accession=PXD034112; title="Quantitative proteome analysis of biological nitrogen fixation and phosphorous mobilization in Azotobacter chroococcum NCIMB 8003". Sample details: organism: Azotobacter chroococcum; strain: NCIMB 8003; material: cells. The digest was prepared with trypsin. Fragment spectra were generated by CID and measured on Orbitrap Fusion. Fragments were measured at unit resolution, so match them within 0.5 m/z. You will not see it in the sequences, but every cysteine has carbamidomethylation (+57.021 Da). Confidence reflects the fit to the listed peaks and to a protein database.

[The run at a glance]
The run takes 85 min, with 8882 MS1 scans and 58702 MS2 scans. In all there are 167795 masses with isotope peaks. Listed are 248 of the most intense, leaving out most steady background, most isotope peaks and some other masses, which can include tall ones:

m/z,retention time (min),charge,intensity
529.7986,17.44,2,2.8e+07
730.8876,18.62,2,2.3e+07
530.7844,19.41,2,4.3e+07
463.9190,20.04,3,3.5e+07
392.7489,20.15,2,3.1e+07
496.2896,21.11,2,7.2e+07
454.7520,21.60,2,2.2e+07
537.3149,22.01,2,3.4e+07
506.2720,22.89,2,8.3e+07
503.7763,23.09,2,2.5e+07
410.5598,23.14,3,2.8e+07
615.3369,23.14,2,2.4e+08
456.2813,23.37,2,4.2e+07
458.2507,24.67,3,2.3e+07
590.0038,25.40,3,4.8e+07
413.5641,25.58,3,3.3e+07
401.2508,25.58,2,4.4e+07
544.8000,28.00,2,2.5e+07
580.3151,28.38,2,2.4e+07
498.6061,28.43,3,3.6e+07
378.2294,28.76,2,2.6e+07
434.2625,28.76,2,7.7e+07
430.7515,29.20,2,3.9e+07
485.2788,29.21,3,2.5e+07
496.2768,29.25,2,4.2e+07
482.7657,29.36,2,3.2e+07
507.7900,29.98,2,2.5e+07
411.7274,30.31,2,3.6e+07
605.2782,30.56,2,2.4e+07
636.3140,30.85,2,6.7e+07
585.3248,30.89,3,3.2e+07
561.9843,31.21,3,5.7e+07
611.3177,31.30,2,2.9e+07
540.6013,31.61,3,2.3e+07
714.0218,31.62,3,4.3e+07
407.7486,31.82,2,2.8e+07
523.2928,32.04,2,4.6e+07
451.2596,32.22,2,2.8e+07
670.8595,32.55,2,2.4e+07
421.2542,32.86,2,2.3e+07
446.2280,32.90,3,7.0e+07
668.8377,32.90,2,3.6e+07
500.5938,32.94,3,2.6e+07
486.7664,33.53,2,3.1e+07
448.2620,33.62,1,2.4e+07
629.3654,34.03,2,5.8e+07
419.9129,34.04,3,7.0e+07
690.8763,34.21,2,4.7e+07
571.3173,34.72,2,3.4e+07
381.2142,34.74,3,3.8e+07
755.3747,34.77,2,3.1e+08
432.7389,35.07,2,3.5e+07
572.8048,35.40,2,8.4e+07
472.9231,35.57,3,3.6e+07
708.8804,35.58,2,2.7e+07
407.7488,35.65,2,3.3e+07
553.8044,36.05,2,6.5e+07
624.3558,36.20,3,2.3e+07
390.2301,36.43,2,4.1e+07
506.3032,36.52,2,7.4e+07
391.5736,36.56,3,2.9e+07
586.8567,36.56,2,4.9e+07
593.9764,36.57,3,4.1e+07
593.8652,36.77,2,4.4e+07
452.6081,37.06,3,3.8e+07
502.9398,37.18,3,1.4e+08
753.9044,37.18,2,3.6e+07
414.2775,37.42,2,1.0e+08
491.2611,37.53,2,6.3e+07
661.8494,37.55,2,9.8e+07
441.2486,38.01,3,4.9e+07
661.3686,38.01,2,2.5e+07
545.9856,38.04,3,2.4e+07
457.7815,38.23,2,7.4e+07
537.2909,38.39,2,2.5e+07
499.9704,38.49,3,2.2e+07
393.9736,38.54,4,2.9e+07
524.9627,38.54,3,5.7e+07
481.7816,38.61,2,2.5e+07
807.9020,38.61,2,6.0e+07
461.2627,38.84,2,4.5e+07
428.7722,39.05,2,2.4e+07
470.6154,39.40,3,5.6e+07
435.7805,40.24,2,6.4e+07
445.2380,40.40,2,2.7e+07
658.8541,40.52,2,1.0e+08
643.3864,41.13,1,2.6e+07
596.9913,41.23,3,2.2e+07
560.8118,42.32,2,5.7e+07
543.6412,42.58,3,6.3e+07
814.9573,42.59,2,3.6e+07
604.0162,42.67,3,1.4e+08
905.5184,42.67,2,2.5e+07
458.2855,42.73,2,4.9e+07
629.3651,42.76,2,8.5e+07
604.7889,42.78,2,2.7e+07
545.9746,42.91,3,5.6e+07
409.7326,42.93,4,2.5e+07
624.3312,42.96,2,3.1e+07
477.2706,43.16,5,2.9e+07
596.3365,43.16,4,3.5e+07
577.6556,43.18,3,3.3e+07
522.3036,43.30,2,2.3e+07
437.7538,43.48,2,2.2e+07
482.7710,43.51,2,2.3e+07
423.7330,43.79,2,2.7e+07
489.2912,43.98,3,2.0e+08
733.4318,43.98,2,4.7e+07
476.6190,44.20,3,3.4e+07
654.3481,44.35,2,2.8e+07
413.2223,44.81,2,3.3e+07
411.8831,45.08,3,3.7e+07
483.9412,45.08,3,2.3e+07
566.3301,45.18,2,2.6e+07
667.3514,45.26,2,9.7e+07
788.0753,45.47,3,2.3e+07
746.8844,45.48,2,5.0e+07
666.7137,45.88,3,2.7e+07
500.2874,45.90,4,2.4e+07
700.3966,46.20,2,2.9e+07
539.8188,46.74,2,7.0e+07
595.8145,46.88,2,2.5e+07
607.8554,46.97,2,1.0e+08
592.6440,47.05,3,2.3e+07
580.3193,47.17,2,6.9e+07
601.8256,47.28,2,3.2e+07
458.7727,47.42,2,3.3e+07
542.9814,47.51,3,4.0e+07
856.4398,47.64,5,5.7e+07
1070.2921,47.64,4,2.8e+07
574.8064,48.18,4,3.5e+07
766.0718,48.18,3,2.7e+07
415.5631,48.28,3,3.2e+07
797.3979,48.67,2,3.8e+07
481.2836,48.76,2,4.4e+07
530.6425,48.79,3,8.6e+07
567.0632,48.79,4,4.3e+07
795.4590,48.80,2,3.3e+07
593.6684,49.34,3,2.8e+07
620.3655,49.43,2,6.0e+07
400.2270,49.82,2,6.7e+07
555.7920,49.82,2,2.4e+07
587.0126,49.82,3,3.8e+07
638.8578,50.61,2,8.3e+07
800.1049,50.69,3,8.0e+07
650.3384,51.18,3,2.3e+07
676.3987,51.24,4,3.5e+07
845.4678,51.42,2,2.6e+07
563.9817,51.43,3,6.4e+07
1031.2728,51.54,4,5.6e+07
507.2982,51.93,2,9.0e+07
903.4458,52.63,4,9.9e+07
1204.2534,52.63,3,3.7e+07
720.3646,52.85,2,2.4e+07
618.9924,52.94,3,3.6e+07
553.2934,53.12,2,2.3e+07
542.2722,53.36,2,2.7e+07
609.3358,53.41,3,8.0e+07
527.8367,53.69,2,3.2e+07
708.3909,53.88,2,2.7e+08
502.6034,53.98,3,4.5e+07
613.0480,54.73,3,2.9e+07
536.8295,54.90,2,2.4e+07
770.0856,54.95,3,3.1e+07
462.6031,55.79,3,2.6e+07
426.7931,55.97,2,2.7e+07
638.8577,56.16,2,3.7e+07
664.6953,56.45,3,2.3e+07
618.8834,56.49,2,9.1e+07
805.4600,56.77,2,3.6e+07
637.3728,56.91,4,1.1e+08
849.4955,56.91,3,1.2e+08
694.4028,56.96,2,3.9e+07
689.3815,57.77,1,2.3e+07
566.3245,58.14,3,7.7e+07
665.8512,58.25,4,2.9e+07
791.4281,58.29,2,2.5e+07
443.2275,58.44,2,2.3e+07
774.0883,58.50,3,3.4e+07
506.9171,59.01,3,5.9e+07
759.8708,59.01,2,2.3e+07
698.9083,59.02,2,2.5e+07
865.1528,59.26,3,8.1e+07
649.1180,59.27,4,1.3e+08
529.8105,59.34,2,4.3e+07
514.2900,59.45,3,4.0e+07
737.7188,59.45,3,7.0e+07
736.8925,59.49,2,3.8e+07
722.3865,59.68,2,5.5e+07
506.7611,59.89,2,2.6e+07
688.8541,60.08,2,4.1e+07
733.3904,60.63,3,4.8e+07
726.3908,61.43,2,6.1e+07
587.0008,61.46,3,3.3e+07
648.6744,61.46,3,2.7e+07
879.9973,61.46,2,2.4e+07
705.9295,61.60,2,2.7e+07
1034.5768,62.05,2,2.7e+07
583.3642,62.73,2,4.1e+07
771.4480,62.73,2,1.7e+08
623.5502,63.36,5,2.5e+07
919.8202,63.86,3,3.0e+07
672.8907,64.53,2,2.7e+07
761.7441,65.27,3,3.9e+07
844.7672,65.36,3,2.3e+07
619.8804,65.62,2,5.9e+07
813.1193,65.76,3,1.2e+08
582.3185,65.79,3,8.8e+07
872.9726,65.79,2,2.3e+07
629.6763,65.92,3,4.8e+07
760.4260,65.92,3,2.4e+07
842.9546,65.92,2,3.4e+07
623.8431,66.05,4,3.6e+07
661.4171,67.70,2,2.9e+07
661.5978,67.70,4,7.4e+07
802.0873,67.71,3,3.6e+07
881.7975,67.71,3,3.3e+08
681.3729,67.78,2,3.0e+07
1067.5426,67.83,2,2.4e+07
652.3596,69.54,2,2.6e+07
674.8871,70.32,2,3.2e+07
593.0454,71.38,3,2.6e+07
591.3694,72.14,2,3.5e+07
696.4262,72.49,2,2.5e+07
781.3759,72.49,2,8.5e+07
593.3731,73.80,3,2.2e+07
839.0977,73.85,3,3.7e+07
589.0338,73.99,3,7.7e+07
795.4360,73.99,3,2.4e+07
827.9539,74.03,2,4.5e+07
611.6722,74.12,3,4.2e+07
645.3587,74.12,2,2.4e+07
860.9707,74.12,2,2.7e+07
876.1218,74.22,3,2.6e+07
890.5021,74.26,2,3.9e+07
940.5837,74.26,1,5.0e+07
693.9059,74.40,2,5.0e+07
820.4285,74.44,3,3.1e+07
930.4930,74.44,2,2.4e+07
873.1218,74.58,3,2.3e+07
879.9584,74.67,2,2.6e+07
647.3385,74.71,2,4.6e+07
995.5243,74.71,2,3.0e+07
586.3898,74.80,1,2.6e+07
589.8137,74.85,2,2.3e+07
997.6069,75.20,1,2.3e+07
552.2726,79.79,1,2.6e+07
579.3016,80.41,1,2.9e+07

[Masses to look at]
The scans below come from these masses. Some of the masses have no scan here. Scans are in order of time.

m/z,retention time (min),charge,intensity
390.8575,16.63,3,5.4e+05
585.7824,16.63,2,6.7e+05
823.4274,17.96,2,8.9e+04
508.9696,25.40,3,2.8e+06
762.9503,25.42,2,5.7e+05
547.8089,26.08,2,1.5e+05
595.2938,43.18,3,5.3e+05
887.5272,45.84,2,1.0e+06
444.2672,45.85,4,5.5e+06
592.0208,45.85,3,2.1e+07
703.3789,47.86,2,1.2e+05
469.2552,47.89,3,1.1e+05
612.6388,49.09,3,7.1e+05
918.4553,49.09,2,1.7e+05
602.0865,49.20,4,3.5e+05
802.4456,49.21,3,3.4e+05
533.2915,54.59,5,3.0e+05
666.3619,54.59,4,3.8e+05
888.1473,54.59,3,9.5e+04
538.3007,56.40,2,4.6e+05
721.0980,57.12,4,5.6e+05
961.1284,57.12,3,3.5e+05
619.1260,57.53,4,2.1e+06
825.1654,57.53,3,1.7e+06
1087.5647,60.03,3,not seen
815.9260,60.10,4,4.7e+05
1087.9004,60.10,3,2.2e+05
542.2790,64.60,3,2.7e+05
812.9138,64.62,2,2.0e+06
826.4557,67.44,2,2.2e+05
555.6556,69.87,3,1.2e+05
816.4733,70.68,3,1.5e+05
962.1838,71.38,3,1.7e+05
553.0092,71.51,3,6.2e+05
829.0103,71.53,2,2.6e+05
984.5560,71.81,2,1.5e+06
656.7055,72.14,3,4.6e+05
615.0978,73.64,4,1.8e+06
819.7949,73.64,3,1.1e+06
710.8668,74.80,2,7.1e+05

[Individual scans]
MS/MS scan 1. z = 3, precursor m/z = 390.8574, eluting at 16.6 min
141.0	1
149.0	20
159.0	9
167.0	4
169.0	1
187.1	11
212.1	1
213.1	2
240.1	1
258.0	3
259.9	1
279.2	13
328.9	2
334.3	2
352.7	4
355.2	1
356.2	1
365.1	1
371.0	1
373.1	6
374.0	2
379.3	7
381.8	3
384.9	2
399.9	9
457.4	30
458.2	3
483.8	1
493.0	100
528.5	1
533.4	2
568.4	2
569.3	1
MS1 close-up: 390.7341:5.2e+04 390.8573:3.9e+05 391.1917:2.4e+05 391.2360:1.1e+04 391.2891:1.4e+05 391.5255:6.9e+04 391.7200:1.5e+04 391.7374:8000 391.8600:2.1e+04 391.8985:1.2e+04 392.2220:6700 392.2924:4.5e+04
Call: DAADMQHARR - high
Ions assigned:
  493.0 y8++
  457.4 y7++
  187.1 b2
  399.9 y6++
  159.0 a2
  373.1 b4
  352.7 y9+++
  258.0 b3
  328.9 y8+++
  334.3 y5++
  374.0 b4 isotope

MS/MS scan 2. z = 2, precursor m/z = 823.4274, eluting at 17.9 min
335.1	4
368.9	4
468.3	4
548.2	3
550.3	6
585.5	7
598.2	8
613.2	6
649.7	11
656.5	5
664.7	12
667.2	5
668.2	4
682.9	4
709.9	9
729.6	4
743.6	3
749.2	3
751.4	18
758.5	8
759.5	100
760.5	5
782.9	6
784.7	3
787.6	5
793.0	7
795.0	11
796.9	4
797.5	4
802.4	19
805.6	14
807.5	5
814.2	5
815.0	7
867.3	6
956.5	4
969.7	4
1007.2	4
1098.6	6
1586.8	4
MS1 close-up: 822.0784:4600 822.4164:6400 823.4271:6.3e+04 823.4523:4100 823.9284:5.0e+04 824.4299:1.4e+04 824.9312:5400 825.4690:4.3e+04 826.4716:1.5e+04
Call: unassigned

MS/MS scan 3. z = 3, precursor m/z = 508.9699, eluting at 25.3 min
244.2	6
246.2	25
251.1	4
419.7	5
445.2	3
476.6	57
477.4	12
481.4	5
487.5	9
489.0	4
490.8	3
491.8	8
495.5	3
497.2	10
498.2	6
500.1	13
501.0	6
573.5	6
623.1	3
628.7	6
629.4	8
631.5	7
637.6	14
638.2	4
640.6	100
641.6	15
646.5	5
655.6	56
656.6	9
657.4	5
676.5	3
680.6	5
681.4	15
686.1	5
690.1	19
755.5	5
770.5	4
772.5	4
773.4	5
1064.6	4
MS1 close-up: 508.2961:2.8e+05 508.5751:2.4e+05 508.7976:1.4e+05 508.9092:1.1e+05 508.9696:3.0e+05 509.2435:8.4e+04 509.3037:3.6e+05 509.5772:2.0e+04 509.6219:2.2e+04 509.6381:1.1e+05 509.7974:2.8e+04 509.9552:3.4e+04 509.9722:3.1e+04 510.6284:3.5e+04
Call: SKSLQLIKEHDVK - low / SKSIQLIKEHDVK - low
I/L variants: identical fragment masses.
Ions assigned, taking the likeliest candidate:
  640.6 b11++
  655.6 y11++
  246.2 y2
  690.1 b12++
  631.5 b11-H2O++
  755.5 y6
  646.5 y11-H2O++
  770.5 b7

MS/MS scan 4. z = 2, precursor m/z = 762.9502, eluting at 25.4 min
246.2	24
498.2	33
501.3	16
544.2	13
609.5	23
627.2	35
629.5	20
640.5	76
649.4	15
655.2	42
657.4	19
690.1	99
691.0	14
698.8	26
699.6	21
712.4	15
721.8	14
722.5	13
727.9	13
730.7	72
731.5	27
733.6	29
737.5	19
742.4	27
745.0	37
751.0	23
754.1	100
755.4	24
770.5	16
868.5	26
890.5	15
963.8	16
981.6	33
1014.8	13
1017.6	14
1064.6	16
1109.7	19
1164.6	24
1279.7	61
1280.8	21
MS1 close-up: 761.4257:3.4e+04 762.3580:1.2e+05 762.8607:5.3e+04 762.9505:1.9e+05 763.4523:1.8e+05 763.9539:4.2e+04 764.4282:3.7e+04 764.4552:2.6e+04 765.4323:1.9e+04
Call: SKSLQLIKEHDVK - low / SKSIQLIKEHDVK - low
I/L variants: identical fragment masses.
Ions assigned, taking the likeliest candidate:
  754.1 precursor-H2O++
  690.1 b12++
  640.5 b11++
  1279.7 b11
  655.2 y11++
  627.2 y5
  981.6 y8
  498.2 y4
  868.5 y7
  755.4 y6
  1164.6 b10
  246.2 y2
  1280.8 b11 isotope
  1109.7 y9
  657.4 b6
  770.5 b7
  544.2 b5

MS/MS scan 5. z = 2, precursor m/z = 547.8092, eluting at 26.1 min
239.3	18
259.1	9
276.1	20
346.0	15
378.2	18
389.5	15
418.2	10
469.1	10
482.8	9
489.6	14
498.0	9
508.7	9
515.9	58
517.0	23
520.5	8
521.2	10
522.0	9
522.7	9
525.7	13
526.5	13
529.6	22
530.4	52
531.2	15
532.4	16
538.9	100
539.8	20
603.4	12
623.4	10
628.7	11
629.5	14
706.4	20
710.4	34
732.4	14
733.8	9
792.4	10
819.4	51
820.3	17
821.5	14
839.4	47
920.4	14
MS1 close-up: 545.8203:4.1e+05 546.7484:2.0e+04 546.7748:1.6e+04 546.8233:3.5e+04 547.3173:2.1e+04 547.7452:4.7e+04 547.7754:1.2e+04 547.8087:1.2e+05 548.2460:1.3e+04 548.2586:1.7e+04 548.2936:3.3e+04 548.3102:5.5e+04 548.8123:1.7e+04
Call: VRESAYLTR - high
Ions assigned:
  538.9 precursor-H2O++
  819.4 b7
  839.4 y7
  710.4 y6
  276.1 y2
  706.4 b6
  239.3 b2-NH3
  820.3 b7 isotope
  389.5 y3
  920.4 b8
  623.4 y5
  259.1 y2-NH3

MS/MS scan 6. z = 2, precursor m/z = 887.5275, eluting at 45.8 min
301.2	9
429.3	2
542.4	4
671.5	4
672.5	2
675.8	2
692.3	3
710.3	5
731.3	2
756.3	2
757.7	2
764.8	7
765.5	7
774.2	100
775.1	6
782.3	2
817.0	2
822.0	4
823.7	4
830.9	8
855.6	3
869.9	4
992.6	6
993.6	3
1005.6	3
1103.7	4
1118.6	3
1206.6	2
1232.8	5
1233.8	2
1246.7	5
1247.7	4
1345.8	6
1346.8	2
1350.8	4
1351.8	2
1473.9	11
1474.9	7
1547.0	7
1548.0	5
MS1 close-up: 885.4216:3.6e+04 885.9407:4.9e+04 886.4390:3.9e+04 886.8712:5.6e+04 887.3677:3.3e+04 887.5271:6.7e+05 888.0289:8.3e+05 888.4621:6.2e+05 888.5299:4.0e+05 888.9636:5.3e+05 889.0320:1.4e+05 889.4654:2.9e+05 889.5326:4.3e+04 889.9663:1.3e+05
Call: NIPVGSTIHAIELKPGK - high
Ions assigned:
  774.2 y15++
  1473.9 b14
  301.2 y3
  1474.9 b14 isotope
  765.5 b8-NH3
  1547.0 y15
  992.6 y9
  1345.8 b13
  1548.0 y15 isotope
  1232.8 b12
  542.4 y5
  671.5 y6
  1350.8 y13
  1103.7 b11
  855.6 y8
  993.6 y9 isotope
  1351.8 y13 isotope
  672.5 y6 isotope
  429.3 y4
  1346.8 b13 isotope
  1233.8 b12 isotope

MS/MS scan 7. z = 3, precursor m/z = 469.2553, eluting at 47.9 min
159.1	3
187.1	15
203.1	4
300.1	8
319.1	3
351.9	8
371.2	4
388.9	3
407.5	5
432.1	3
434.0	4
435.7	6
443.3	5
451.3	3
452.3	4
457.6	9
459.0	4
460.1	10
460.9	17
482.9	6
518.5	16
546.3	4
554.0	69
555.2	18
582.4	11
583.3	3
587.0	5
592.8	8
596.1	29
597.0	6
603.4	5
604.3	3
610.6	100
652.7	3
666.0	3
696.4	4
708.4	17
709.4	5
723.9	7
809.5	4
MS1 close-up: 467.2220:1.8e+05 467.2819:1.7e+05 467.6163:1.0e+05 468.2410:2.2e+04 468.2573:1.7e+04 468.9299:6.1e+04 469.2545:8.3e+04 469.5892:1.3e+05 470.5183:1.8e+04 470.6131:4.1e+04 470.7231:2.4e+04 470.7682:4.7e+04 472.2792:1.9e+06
Call: GEIAAFDIKDAAGK - fairly high
Ions assigned:
  610.6 y12++
  554.0 y11++
  518.5 y10++
  187.1 b2
  300.1 b3
  351.9 y7++
  482.9 y9++
  443.3 y5-H2O
  371.2 b4
  159.1 a2

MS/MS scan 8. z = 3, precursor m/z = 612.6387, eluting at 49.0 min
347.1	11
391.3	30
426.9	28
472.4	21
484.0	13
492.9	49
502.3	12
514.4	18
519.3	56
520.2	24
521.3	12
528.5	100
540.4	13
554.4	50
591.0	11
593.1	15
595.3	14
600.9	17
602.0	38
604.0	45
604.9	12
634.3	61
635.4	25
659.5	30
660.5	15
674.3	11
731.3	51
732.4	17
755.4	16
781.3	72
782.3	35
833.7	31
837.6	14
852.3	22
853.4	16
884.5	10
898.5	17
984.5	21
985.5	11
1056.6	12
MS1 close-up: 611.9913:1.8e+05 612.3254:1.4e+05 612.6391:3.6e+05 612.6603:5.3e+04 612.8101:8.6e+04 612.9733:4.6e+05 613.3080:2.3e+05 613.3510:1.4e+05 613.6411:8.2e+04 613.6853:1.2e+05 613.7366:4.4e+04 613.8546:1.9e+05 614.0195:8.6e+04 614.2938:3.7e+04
Call: VASEKADLGLAFDGDGDR - fairly high
Ions assigned:
  528.5 b11++
  781.3 y7
  634.3 y6
  519.3 y5
  492.9 b10++
  602.0 b12++
  782.3 y7 isotope
  833.7 y16++
  391.3 y7++
  659.5 b13++
  426.9 y8++
  635.4 y6 isotope
  520.2 y5 isotope
  852.3 y8
  984.5 b10
  484.0 b10-H2O++ or y14+++
  985.5 b10 isotope
  347.1 y3

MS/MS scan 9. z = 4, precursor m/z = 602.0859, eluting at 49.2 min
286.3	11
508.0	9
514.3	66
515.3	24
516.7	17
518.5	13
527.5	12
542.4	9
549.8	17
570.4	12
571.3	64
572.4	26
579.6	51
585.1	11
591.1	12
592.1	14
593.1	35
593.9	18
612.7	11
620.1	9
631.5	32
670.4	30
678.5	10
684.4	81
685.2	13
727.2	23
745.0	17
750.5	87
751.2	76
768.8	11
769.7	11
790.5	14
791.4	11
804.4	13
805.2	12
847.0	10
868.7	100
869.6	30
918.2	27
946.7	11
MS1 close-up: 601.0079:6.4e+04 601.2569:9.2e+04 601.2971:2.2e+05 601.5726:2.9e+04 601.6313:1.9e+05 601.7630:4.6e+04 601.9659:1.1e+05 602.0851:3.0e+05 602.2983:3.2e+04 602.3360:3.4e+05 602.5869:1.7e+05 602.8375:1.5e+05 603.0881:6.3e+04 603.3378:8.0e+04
Call: GVAQPLTERDREIAAQVGPELR - high
Ions assigned:
  868.7 b16++
  750.5 y20+++
  684.4 y18+++
  514.3 y4
  571.3 y5
  579.6 b16+++
  631.5 b18+++
  670.4 y6
  918.2 b17++
  572.4 y5 isotope
  515.3 y4 isotope
  592.1 y11++
  804.4 b15++
  527.5 y10++
  946.7 b18++
  286.3 y5++
  612.7 b11++ or b17+++

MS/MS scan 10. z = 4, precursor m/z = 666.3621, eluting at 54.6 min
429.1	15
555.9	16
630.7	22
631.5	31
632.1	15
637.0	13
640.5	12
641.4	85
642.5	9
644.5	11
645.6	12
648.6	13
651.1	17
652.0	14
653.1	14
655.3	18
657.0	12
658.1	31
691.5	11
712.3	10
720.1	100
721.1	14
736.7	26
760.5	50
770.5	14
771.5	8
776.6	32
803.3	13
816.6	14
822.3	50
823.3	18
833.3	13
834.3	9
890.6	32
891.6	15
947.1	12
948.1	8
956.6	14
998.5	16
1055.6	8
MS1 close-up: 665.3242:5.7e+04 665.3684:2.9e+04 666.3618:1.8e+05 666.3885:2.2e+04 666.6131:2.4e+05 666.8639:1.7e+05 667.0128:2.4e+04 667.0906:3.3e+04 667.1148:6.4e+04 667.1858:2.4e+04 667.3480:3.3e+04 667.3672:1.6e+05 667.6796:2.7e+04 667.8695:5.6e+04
Call: TPGEASQVIDLLGSHDLKRGENGLR - fairly high
Ions assigned:
  720.1 y13++
  641.4 b13++
  822.3 y23+++
  760.5 y21+++
  776.6 y14++
  890.6 y16++
  736.7 y20+++
  998.5 b10
  555.9 y15+++
  770.5 b8
  833.3 y15++
  803.3 y22+++
  947.1 y17++
  691.5 y12++
  771.5 b8 isotope

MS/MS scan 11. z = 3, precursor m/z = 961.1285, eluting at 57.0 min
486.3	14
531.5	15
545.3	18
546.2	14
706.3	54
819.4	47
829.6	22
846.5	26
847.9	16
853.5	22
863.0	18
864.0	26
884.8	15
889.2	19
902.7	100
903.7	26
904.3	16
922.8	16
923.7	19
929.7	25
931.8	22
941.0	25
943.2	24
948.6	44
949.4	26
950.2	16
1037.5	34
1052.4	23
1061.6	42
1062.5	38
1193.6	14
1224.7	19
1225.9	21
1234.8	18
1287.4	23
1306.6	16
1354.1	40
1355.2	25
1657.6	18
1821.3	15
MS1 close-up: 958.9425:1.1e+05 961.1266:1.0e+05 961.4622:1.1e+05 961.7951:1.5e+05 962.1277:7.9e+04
Call: YETTRQEEYSLQEYLELCKQDR - fairly high
Ions assigned:
  706.3 y5
  819.4 y6
  948.6 y7
  1061.6 y8
  1354.1 b21++
  1037.5 b8
  864.0 y20+++
  949.4 y7 isotope
  1287.4 b10 or b20-H2O++
  1052.4 y16++
  829.6 b13++
  1224.7 y9
  922.8 y14++
  531.5 y8++

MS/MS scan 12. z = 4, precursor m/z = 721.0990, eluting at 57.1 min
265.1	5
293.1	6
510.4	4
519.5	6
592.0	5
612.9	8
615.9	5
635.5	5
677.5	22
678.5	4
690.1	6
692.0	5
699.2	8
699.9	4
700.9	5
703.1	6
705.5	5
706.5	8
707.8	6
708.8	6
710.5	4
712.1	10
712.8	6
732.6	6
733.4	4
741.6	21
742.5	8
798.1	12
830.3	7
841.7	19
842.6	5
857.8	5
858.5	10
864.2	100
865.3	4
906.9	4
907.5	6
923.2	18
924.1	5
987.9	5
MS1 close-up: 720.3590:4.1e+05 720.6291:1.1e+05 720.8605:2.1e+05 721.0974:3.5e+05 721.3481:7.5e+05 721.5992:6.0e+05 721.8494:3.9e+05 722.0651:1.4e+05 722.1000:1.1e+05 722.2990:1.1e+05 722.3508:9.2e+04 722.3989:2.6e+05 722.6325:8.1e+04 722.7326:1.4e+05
The same neutral mass as scan 11, in a different charge state and at about the same time. Shared peaks include scan 11's y5, y14++ and y20+++.
Call: YETTRQEEYSLQEYLELCKQDR - high
Ions assigned:
  864.2 y20+++
  677.5 y10++
  741.6 y11++
  841.7 y13++
  923.2 y14++
  798.1 y12++
  706.5 y5
  612.9 y9++
  293.1 b2
  700.9 b11++
  265.1 a2

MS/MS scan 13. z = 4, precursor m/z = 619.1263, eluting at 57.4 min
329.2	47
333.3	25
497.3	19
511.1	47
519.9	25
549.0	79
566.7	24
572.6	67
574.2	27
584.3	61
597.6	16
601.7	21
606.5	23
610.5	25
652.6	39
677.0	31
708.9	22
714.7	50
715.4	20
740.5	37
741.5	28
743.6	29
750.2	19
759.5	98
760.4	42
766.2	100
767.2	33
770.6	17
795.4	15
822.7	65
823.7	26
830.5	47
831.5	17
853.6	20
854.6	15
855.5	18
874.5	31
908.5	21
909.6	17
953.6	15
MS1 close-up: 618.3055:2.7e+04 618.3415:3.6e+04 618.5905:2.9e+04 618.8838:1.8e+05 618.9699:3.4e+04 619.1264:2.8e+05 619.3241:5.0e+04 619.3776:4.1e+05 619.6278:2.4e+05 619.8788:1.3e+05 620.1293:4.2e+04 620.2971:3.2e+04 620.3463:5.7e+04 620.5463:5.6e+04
Call: VAKNPVKLPAGVEINLAGQQLSVK - fairly high
Ions assigned:
  766.2 b15++
  759.5 y7
  549.0 b16+++
  572.6 b17+++
  822.7 b16++
  714.7 b21+++
  511.1 b15+++
  830.5 y8
  760.4 y7 isotope
  652.6 b13++
  677.0 b20+++
  743.6 b22+++
  574.2 y5
  333.3 y3
  708.9 b14++
  831.5 y8 isotope

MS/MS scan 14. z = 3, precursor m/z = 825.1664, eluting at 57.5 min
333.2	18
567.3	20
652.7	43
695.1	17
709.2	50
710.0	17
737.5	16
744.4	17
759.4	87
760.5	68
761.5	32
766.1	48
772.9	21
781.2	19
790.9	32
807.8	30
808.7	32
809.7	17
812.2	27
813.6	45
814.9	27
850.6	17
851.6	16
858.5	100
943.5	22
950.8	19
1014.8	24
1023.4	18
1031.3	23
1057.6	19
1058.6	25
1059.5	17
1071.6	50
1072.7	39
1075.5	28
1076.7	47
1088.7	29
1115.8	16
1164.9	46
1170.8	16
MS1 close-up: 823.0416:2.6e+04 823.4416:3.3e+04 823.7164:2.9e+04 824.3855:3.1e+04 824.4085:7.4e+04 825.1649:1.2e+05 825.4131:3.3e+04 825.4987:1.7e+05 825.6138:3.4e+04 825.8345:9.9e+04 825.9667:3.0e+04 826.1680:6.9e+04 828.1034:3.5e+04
Same neutral mass as scan 13, in a different charge state and at about the same time. The peaks in common include that scan's b13++, b14++, b15++, y3 and y7.
Call: VAKNPVKLPAGVEINLAGQQLSVK - fairly high
Ions assigned:
  759.4 y7
  709.2 b14++
  1071.6 b21++
  766.1 b15++
  652.7 b13++
  1075.5 b11
  1058.6 b11-NH3
  1014.8 b20++
  1031.3 y20++
  943.5 y9
  1057.6 y10
  950.8 b19++
  333.2 y3
  850.6 b8
  1059.5 b11-NH3 isotope
  737.5 b7
  1170.8 y11

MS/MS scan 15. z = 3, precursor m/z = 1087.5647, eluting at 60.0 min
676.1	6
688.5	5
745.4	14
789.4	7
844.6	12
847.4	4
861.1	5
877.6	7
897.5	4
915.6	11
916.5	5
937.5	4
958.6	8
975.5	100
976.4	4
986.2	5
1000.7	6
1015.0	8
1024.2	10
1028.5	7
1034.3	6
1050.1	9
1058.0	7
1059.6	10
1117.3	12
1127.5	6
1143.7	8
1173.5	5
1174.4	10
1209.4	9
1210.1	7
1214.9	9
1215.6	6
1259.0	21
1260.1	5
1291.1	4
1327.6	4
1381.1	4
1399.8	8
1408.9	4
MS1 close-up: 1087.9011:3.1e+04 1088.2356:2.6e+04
Call: AAGYTAVISHRSGETEDSTIADLAVGTAAGQIK - fairly high
Ions assigned:
  1259.0 b25++
  745.4 y8
  1117.3 b22++
  844.6 y9
  915.6 y10
  1024.2 y21++ or b20++
  1059.6 b21++
  1214.9 y13 or b12
  1209.4 b24++
  1143.7 y12
  1015.0 b20-H2O++ or y21-H2O++
  1028.5 y11
  1127.5 b11
  916.5 y10 isotope
  688.5 y7
  1327.6 y14
  1408.9 b29++
  897.5 y10-H2O

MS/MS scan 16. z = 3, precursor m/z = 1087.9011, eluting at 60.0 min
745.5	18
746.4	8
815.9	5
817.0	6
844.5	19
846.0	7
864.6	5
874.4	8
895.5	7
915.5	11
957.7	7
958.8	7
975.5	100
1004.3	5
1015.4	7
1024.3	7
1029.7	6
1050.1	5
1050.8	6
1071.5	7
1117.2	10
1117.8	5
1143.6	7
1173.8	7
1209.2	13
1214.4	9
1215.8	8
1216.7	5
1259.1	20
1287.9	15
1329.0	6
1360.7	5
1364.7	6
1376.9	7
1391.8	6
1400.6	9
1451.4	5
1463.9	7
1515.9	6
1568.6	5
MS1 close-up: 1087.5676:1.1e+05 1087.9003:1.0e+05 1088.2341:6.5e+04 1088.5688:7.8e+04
Call: AAGYTAVISHRSGETEDSTIADLAVGTAAGQIK as its M+1 isotope - fairly high
Ions assigned:
  1259.1 b25++
  844.5 y9
  745.5 y8
  1209.2 b24++
  915.5 y10
  1117.2 b22++
  1400.6 b14
  746.4 y8 isotope
  1143.6 y12
  1515.9 y16

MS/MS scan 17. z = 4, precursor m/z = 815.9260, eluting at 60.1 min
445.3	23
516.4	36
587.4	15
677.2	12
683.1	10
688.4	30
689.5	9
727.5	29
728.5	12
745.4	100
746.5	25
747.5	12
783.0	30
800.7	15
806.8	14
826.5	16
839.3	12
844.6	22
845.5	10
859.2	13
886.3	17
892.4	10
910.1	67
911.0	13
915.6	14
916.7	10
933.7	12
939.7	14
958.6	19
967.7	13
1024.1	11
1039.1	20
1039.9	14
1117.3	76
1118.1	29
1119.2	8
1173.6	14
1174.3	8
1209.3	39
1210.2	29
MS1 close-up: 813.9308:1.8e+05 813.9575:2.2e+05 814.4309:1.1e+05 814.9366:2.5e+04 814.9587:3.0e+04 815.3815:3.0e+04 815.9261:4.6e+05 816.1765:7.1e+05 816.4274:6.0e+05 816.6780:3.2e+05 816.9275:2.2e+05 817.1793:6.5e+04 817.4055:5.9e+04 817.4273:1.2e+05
Same neutral mass as scan 15, at another charge and at about the same time. Recurring here: scan 15's b22++, b24++, y7, y8, y9 and y10.
Call: AAGYTAVISHRSGETEDSTIADLAVGTAAGQIK - fairly high
Ions assigned:
  745.4 y8
  1117.3 b22++
  1209.3 b24++
  516.4 y5
  783.0 b23+++
  688.4 y7
  727.5 y8-H2O
  746.5 y8 isotope
  445.3 y4
  844.6 y9
  958.6 b19-H2O++ or b30+++
  826.5 y9-H2O
  587.4 y6
  1173.6 b23++
  915.6 y10
  967.7 b19++
  728.5 y8-H2O isotope
  1024.1 y21++ or b20++
  845.5 y9 isotope
  892.4 b27+++
  916.7 y10 isotope
  689.5 y7 isotope

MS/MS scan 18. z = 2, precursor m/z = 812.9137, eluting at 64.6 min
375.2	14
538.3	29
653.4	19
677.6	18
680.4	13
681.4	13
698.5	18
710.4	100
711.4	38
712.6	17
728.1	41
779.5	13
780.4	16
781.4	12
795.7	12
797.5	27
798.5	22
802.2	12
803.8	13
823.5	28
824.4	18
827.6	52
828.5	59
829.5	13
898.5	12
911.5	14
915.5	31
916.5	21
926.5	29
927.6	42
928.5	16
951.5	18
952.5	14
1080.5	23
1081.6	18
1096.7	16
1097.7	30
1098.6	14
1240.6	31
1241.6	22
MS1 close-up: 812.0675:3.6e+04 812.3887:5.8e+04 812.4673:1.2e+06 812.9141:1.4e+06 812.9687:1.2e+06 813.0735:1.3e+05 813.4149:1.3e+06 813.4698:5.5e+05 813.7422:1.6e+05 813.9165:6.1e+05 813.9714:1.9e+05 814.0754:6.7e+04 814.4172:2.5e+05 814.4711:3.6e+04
Call: GITLCEQLGDYVTR - high
Ions assigned:
  710.4 y6
  728.1 y12++
  711.4 y6 isotope
  1240.6 y10
  915.5 b8
  538.3 y4
  823.5 y7
  1080.5 y9
  1241.6 y10 isotope
  916.5 b8 isotope
  653.4 y5
  824.4 y7 isotope
  1081.6 y9 isotope
  677.6 y11++
  951.5 y8
  375.2 y3
  952.5 y8 isotope
  803.8 precursor-H2O++
  898.5 b8-NH3

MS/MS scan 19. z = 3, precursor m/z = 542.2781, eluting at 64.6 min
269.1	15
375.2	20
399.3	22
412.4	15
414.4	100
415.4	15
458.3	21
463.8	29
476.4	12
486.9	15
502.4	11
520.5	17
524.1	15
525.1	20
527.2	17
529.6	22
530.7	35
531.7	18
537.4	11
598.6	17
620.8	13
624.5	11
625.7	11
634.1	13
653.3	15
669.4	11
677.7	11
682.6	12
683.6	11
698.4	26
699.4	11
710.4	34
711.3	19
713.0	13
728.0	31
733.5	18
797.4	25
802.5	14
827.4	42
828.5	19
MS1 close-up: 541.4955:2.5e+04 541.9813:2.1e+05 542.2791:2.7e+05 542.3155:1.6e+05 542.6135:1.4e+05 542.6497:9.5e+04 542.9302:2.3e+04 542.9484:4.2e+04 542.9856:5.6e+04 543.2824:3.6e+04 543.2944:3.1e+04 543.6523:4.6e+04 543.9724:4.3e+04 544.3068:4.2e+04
The same neutral mass as scan 18, at another charge and at about the same time. The peaks in common include that scan's y3, y5, y6, y11++ and y12++.
Call: GITLCEQLGDYVTR - high
Ions assigned:
  710.4 y6
  728.0 y12++
  458.3 b8++
  375.2 y3
  711.3 y6 isotope
  527.2 b5-H2O
  412.4 y7++
  653.3 y5
  486.9 b9++
  802.5 b7
  620.8 y10++
  476.4 y8++
  677.7 y11++
  625.7 b11++

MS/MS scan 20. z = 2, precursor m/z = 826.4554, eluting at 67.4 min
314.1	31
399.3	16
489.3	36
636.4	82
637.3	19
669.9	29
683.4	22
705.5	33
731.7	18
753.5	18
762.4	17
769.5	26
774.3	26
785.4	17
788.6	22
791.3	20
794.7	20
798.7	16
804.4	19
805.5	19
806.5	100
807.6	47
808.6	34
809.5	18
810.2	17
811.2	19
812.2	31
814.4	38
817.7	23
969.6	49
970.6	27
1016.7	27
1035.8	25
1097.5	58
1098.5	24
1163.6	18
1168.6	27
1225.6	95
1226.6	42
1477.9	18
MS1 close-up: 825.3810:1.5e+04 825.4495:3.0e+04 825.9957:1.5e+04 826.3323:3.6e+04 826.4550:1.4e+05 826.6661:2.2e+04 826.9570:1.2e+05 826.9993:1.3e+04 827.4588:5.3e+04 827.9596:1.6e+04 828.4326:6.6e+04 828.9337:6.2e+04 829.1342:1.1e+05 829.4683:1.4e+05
Call: LEAIGAQYGIFSQVR - high
Ions assigned:
  806.5 y7
  1225.6 y11
  636.4 y5
  1097.5 y9
  969.6 y8
  807.6 y7 isotope
  1226.6 y11 isotope
  489.3 y4
  705.5 y13++
  314.1 b3
  669.9 y12++
  970.6 y8 isotope
  1016.7 b10
  1168.6 y10
  1098.5 y9 isotope
  817.7 precursor-H2O++
  788.6 y7-H2O
  683.4 b7
  637.3 y5 isotope
  1163.6 b11
  1477.9 b14
  399.3 a4

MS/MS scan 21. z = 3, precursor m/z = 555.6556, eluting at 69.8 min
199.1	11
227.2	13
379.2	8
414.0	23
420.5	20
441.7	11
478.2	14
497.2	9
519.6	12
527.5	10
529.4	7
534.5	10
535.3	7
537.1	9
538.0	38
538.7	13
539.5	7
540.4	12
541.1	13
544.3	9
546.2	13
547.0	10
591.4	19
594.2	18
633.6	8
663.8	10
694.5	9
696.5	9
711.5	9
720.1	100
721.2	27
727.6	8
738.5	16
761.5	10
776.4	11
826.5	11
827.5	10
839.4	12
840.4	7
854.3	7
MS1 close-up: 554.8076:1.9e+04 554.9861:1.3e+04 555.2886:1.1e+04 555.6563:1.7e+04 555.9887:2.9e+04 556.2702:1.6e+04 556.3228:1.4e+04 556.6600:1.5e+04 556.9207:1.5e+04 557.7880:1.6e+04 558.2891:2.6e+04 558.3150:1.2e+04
Call: LIDGKEAVTFLVTMK - high
Ions assigned:
  720.1 y13++
  538.0 b10++
  414.0 b8++
  420.5 y7++
  591.4 y5
  594.2 b11++
  738.5 y6
  478.2 y4
  227.2 b2
  839.4 y7
  776.4 y14++
  826.5 b8
  527.5 b5
  694.5 b13++
  379.2 y3
  727.6 b7
  840.4 y7 isotope

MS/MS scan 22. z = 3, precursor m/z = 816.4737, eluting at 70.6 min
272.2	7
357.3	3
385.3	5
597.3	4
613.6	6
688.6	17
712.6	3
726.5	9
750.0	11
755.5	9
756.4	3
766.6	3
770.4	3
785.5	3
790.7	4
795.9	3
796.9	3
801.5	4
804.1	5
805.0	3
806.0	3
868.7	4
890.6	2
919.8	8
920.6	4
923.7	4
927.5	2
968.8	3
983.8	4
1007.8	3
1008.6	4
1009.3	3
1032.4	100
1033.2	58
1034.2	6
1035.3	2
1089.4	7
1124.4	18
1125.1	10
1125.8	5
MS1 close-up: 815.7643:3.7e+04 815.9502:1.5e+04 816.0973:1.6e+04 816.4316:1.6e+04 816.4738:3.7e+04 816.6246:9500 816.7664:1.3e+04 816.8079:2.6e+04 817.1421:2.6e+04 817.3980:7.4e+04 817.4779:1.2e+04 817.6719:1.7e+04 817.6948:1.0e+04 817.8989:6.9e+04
Call: SLALPMVILGTAHPVKFPEAVEK - fairly high
Ions assigned:
  1032.4 y19++
  1124.4 y21++
  688.6 y19+++
  750.0 y21+++
  726.5 y20+++
  755.5 y14++
  272.2 b3
  385.3 b4
  868.7 y16++
  801.5 y7-H2O
  983.8 y18++
  712.6 b7

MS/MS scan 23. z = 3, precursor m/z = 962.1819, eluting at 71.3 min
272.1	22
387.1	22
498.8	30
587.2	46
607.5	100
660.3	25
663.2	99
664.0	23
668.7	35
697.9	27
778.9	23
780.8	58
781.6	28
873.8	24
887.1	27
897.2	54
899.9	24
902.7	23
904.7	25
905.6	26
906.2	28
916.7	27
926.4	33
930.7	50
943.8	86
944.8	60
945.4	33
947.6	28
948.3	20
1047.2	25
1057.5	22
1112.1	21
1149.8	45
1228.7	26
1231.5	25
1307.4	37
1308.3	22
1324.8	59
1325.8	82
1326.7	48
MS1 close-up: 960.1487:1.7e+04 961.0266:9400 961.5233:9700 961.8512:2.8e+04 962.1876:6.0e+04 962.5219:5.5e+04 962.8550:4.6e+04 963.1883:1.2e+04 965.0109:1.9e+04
Call: VQRQEDGSLAFSQIPAAQ[+0.9840]SALVSLDPR - low / VQRQEDGSLAFSQIPAAQSALVSLDPR as its M+1 isotope - very low
Ions assigned, taking the likeliest candidate:
  663.2 y13++
  1325.8 y13
  780.8 b14++
  1326.7 y13 isotope
  587.2 y5
  1149.8 b22++
  1307.4 b25++
  1228.7 y12
  1231.5 b11
  899.9 b17++
  272.1 y2
  387.1 y3

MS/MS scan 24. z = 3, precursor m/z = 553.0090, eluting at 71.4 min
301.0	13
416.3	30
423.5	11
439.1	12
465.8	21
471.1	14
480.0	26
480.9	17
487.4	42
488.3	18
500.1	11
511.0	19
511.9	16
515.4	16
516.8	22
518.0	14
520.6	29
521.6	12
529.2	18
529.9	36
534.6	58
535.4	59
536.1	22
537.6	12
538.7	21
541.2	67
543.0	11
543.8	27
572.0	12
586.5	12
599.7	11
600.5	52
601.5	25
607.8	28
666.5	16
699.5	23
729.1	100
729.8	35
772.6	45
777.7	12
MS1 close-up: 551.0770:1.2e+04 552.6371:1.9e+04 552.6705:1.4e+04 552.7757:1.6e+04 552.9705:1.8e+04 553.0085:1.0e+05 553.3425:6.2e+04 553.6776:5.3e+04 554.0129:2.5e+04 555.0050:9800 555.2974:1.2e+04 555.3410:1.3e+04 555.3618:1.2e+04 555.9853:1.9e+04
Call: LSSGVSAKDIVLAVIGK - high
Ions assigned:
  729.1 y15++
  600.5 y6
  772.6 y16++
  487.4 y5
  416.3 y4
  480.0 b10++
  601.5 y6 isotope
  699.5 y7
  488.3 y5 isotope
  423.5 b9++

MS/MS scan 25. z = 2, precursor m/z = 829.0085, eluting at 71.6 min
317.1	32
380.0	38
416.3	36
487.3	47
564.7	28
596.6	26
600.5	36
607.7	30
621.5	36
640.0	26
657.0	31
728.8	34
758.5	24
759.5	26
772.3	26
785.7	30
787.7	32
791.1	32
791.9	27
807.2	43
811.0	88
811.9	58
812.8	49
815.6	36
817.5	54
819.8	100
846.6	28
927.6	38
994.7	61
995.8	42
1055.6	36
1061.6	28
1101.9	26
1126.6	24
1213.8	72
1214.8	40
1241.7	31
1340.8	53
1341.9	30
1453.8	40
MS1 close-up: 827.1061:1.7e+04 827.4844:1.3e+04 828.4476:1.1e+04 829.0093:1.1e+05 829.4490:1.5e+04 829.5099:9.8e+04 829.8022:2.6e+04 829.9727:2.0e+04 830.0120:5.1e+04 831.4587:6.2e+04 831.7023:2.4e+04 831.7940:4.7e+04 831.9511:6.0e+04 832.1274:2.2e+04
The same neutral mass as scan 24, in a different charge state and at about the same time. Recurring here: scan 24's y4, y5, y6, y15++ and y16++.
Call: LSSGVSAKDIVLAVIGK - high
Ions assigned:
  819.8 precursor-H2O++
  1213.8 y12
  1340.8 b14
  487.3 y5
  1453.8 b15
  1214.8 y12 isotope
  927.6 y9
  416.3 y4
  600.5 y6
  1055.6 y10
  621.5 b13++
  728.8 y15++
  317.1 y3
  657.0 y13++
  1241.7 b13
  1341.9 b14 isotope
  607.7 y12++
  772.3 y16++
  1126.6 y11

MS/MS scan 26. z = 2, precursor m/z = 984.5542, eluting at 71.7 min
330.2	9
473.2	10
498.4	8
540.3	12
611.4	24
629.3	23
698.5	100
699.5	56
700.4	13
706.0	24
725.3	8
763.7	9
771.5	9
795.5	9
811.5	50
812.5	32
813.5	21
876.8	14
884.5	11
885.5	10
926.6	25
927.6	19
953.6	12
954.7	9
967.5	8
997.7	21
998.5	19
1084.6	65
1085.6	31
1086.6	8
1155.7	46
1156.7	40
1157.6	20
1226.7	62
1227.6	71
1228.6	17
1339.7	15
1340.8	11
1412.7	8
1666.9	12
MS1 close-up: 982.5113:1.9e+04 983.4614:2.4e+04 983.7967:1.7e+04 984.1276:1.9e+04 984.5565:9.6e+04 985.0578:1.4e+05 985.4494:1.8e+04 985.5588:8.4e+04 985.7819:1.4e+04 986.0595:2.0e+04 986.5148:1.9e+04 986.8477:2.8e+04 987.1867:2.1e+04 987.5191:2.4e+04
Call: SELIDAIAASADIPKAVAGR - high
Ions assigned:
  698.5 y7
  1084.6 y11
  1226.7 y13
  699.5 y7 isotope
  811.5 y8
  1155.7 y12
  1156.7 y12 isotope
  812.5 y8 isotope
  1085.6 y11 isotope
  926.6 y9
  611.4 b6-H2O
  706.0 y15++
  629.3 b6
  997.7 y10
  1339.7 y14
  876.8 y18++
  540.3 b5-H2O
  953.6 b10-H2O
  884.5 b9
  1340.8 y14 isotope
  473.2 y5
  795.5 b8-H2O
  954.7 b10-H2O isotope
  763.7 y16++
  330.2 b3
  725.3 b7-NH3

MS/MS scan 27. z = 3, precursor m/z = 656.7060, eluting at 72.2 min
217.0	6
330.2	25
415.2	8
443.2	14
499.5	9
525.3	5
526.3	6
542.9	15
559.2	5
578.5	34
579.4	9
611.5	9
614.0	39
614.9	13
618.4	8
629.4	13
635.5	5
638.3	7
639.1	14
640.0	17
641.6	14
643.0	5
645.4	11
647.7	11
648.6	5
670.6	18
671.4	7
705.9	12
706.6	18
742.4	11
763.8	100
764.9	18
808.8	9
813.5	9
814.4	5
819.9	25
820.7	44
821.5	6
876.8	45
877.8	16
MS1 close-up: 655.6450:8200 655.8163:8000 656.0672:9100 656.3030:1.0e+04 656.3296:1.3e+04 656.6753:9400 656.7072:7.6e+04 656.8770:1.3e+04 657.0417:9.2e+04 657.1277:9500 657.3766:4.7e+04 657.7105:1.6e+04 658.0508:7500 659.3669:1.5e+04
Same neutral mass as scan 26, in a different charge state. Shared peaks include scan 26's b3, b6, y15++, y16++ and y18++.
Call: SELIDAIAASADIPKAVAGR - fairly high
Ions assigned:
  763.8 y16++
  876.8 y18++
  614.0 y13++
  578.5 y12++
  330.2 b3
  819.9 y17++
  670.6 y14++
  542.9 y11++
  443.2 b4
  629.4 b6
  705.9 y15++
  742.4 b7
  813.5 b8
  499.5 y10++
  415.2 a4
  217.0 b2
  814.4 b8 isotope

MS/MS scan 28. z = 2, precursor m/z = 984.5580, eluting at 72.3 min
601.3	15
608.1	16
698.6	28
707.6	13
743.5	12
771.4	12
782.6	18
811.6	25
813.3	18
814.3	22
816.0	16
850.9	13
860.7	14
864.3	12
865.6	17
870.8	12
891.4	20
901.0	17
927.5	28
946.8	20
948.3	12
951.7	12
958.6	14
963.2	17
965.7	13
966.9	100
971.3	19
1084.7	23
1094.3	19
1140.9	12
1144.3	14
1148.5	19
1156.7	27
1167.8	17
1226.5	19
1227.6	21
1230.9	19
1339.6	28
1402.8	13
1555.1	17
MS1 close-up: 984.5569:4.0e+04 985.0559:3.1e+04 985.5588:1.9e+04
Same precursor as scan 26. Recurring here: scan 26's y8, y11, y13 and y14.
Call: SELIDAIAASADIPKAVAGR - fairly high
Ions assigned:
  1339.6 y14
  811.6 y8
  1084.7 y11
  971.3 b10
  1226.5 y13
  813.3 b8
  601.3 y6

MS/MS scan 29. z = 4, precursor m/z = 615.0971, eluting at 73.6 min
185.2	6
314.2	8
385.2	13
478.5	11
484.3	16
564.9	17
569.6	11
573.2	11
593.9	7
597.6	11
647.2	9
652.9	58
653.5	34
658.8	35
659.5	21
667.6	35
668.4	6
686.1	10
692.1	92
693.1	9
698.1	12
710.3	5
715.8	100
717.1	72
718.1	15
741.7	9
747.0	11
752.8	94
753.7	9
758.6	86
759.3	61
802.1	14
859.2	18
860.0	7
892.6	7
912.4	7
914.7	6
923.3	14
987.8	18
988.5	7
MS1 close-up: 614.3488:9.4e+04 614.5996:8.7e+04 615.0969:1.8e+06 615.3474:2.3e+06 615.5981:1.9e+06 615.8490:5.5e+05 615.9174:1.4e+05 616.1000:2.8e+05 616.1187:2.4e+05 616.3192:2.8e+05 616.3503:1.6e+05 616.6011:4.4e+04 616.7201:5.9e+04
Call: ALEAVEQNGIVFIDEIDKVAKR - high
Ions assigned:
  715.8 y19+++
  692.1 y18+++
  758.6 y20+++
  717.1 y12++
  667.6 y11++
  658.8 y17+++
  987.8 y17++
  859.2 y15++
  484.3 b5
  802.1 y14++
  923.3 y16++
  385.2 b4
  478.5 y12+++
  573.2 y15+++
  741.7 b14-H2O++ or b7
  314.2 b3
  593.9 y10++
  912.4 b9
  185.2 b2

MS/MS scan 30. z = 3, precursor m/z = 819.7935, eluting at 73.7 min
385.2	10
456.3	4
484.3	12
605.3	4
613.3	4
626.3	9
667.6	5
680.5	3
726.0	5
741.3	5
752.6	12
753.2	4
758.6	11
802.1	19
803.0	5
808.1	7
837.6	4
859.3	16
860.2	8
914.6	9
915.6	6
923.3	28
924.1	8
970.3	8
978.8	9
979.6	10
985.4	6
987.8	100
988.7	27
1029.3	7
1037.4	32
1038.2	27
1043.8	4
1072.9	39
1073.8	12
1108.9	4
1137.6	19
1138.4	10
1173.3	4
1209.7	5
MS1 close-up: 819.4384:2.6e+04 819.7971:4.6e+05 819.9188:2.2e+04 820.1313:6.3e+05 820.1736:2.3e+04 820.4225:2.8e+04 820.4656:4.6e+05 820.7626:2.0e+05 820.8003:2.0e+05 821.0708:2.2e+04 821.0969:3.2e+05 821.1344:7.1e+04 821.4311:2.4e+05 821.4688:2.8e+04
The same neutral mass as scan 29, at another charge and at about the same time. Recurring here: scan 29's b4, b5, y11++, y14++, y15++, y16++, y17++ and y20+++.
Call: ALEAVEQNGIVFIDEIDKVAKR - fairly high
Ions assigned:
  987.8 y17++
  1072.9 y19++
  1037.4 y18++
  923.3 y16++
  802.1 y14++
  1137.6 y20++
  859.3 y15++
  484.3 b5
  758.6 y20+++
  385.2 b4
  667.6 y11++
  613.3 b6

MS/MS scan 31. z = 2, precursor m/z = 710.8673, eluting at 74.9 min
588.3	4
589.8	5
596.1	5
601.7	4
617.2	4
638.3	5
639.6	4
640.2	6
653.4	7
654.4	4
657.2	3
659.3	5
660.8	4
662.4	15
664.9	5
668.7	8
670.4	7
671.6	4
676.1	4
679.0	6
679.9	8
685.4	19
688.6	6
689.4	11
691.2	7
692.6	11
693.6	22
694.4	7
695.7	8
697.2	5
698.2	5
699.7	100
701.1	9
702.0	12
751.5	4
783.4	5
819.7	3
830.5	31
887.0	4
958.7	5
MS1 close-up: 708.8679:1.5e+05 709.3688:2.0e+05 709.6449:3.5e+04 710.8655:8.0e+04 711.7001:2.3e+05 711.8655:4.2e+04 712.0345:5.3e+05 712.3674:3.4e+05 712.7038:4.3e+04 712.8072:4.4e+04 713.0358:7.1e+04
Call: NNAVSAIIDLYNN - very low
Ions assigned:
  702.0 precursor-H2O++
  670.4 b7
  653.4 b7-NH3
  783.4 b8
  638.3 y5
  654.4 b7-NH3 isotope
  751.5 y6

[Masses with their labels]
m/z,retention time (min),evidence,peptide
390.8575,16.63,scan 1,DAADMQHARR
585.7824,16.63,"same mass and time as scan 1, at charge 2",DAADMQHARR
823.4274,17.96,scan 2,unassigned
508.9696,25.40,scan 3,SKSLQLIKEHDVK (I or L uncertain)
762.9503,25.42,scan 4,SKSLQLIKEHDVK (I or L uncertain)
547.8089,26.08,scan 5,VRESAYLTR
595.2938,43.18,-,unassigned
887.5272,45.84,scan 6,NIPVGSTIHAIELKPGK
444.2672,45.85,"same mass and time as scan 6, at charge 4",NIPVGSTIHAIELKPGK
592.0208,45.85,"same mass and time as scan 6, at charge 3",NIPVGSTIHAIELKPGK
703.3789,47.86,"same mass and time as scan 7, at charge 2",GEIAAFDIKDAAGK
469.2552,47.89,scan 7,GEIAAFDIKDAAGK
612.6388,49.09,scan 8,VASEKADLGLAFDGDGDR
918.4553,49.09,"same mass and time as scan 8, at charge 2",VASEKADLGLAFDGDGDR
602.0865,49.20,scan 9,GVAQPLTERDREIAAQVGPELR
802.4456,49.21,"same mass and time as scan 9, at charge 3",GVAQPLTERDREIAAQVGPELR
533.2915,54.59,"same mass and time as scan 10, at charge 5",TPGEASQVIDLLGSHDLKRGENGLR
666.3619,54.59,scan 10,TPGEASQVIDLLGSHDLKRGENGLR
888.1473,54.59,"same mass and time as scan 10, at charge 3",TPGEASQVIDLLGSHDLKRGENGLR
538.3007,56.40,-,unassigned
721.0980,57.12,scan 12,YETTRQEEYSLQEYLELCKQDR
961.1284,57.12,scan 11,YETTRQEEYSLQEYLELCKQDR
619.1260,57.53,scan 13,VAKNPVKLPAGVEINLAGQQLSVK
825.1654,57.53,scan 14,VAKNPVKLPAGVEINLAGQQLSVK
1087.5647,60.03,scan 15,AAGYTAVISHRSGETEDSTIADLAVGTAAGQIK
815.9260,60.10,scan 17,AAGYTAVISHRSGETEDSTIADLAVGTAAGQIK
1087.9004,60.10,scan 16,AAGYTAVISHRSGETEDSTIADLAVGTAAGQIK as its M+1 isotope
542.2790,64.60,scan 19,GITLCEQLGDYVTR
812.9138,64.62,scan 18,GITLCEQLGDYVTR
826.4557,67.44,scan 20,LEAIGAQYGIFSQVR
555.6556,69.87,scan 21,LIDGKEAVTFLVTMK
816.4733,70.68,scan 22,SLALPMVILGTAHPVKFPEAVEK
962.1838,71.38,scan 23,VQRQEDGSLAFSQIPAAQ[+0.9840]SALVSLDPR (uncertain)
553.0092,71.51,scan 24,LSSGVSAKDIVLAVIGK
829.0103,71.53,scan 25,LSSGVSAKDIVLAVIGK
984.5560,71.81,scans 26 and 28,SELIDAIAASADIPKAVAGR
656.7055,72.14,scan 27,SELIDAIAASADIPKAVAGR
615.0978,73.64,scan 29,ALEAVEQNGIVFIDEIDKVAKR
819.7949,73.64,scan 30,ALEAVEQNGIVFIDEIDKVAKR
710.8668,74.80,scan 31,NNAVSAIIDLYNN (only a guess)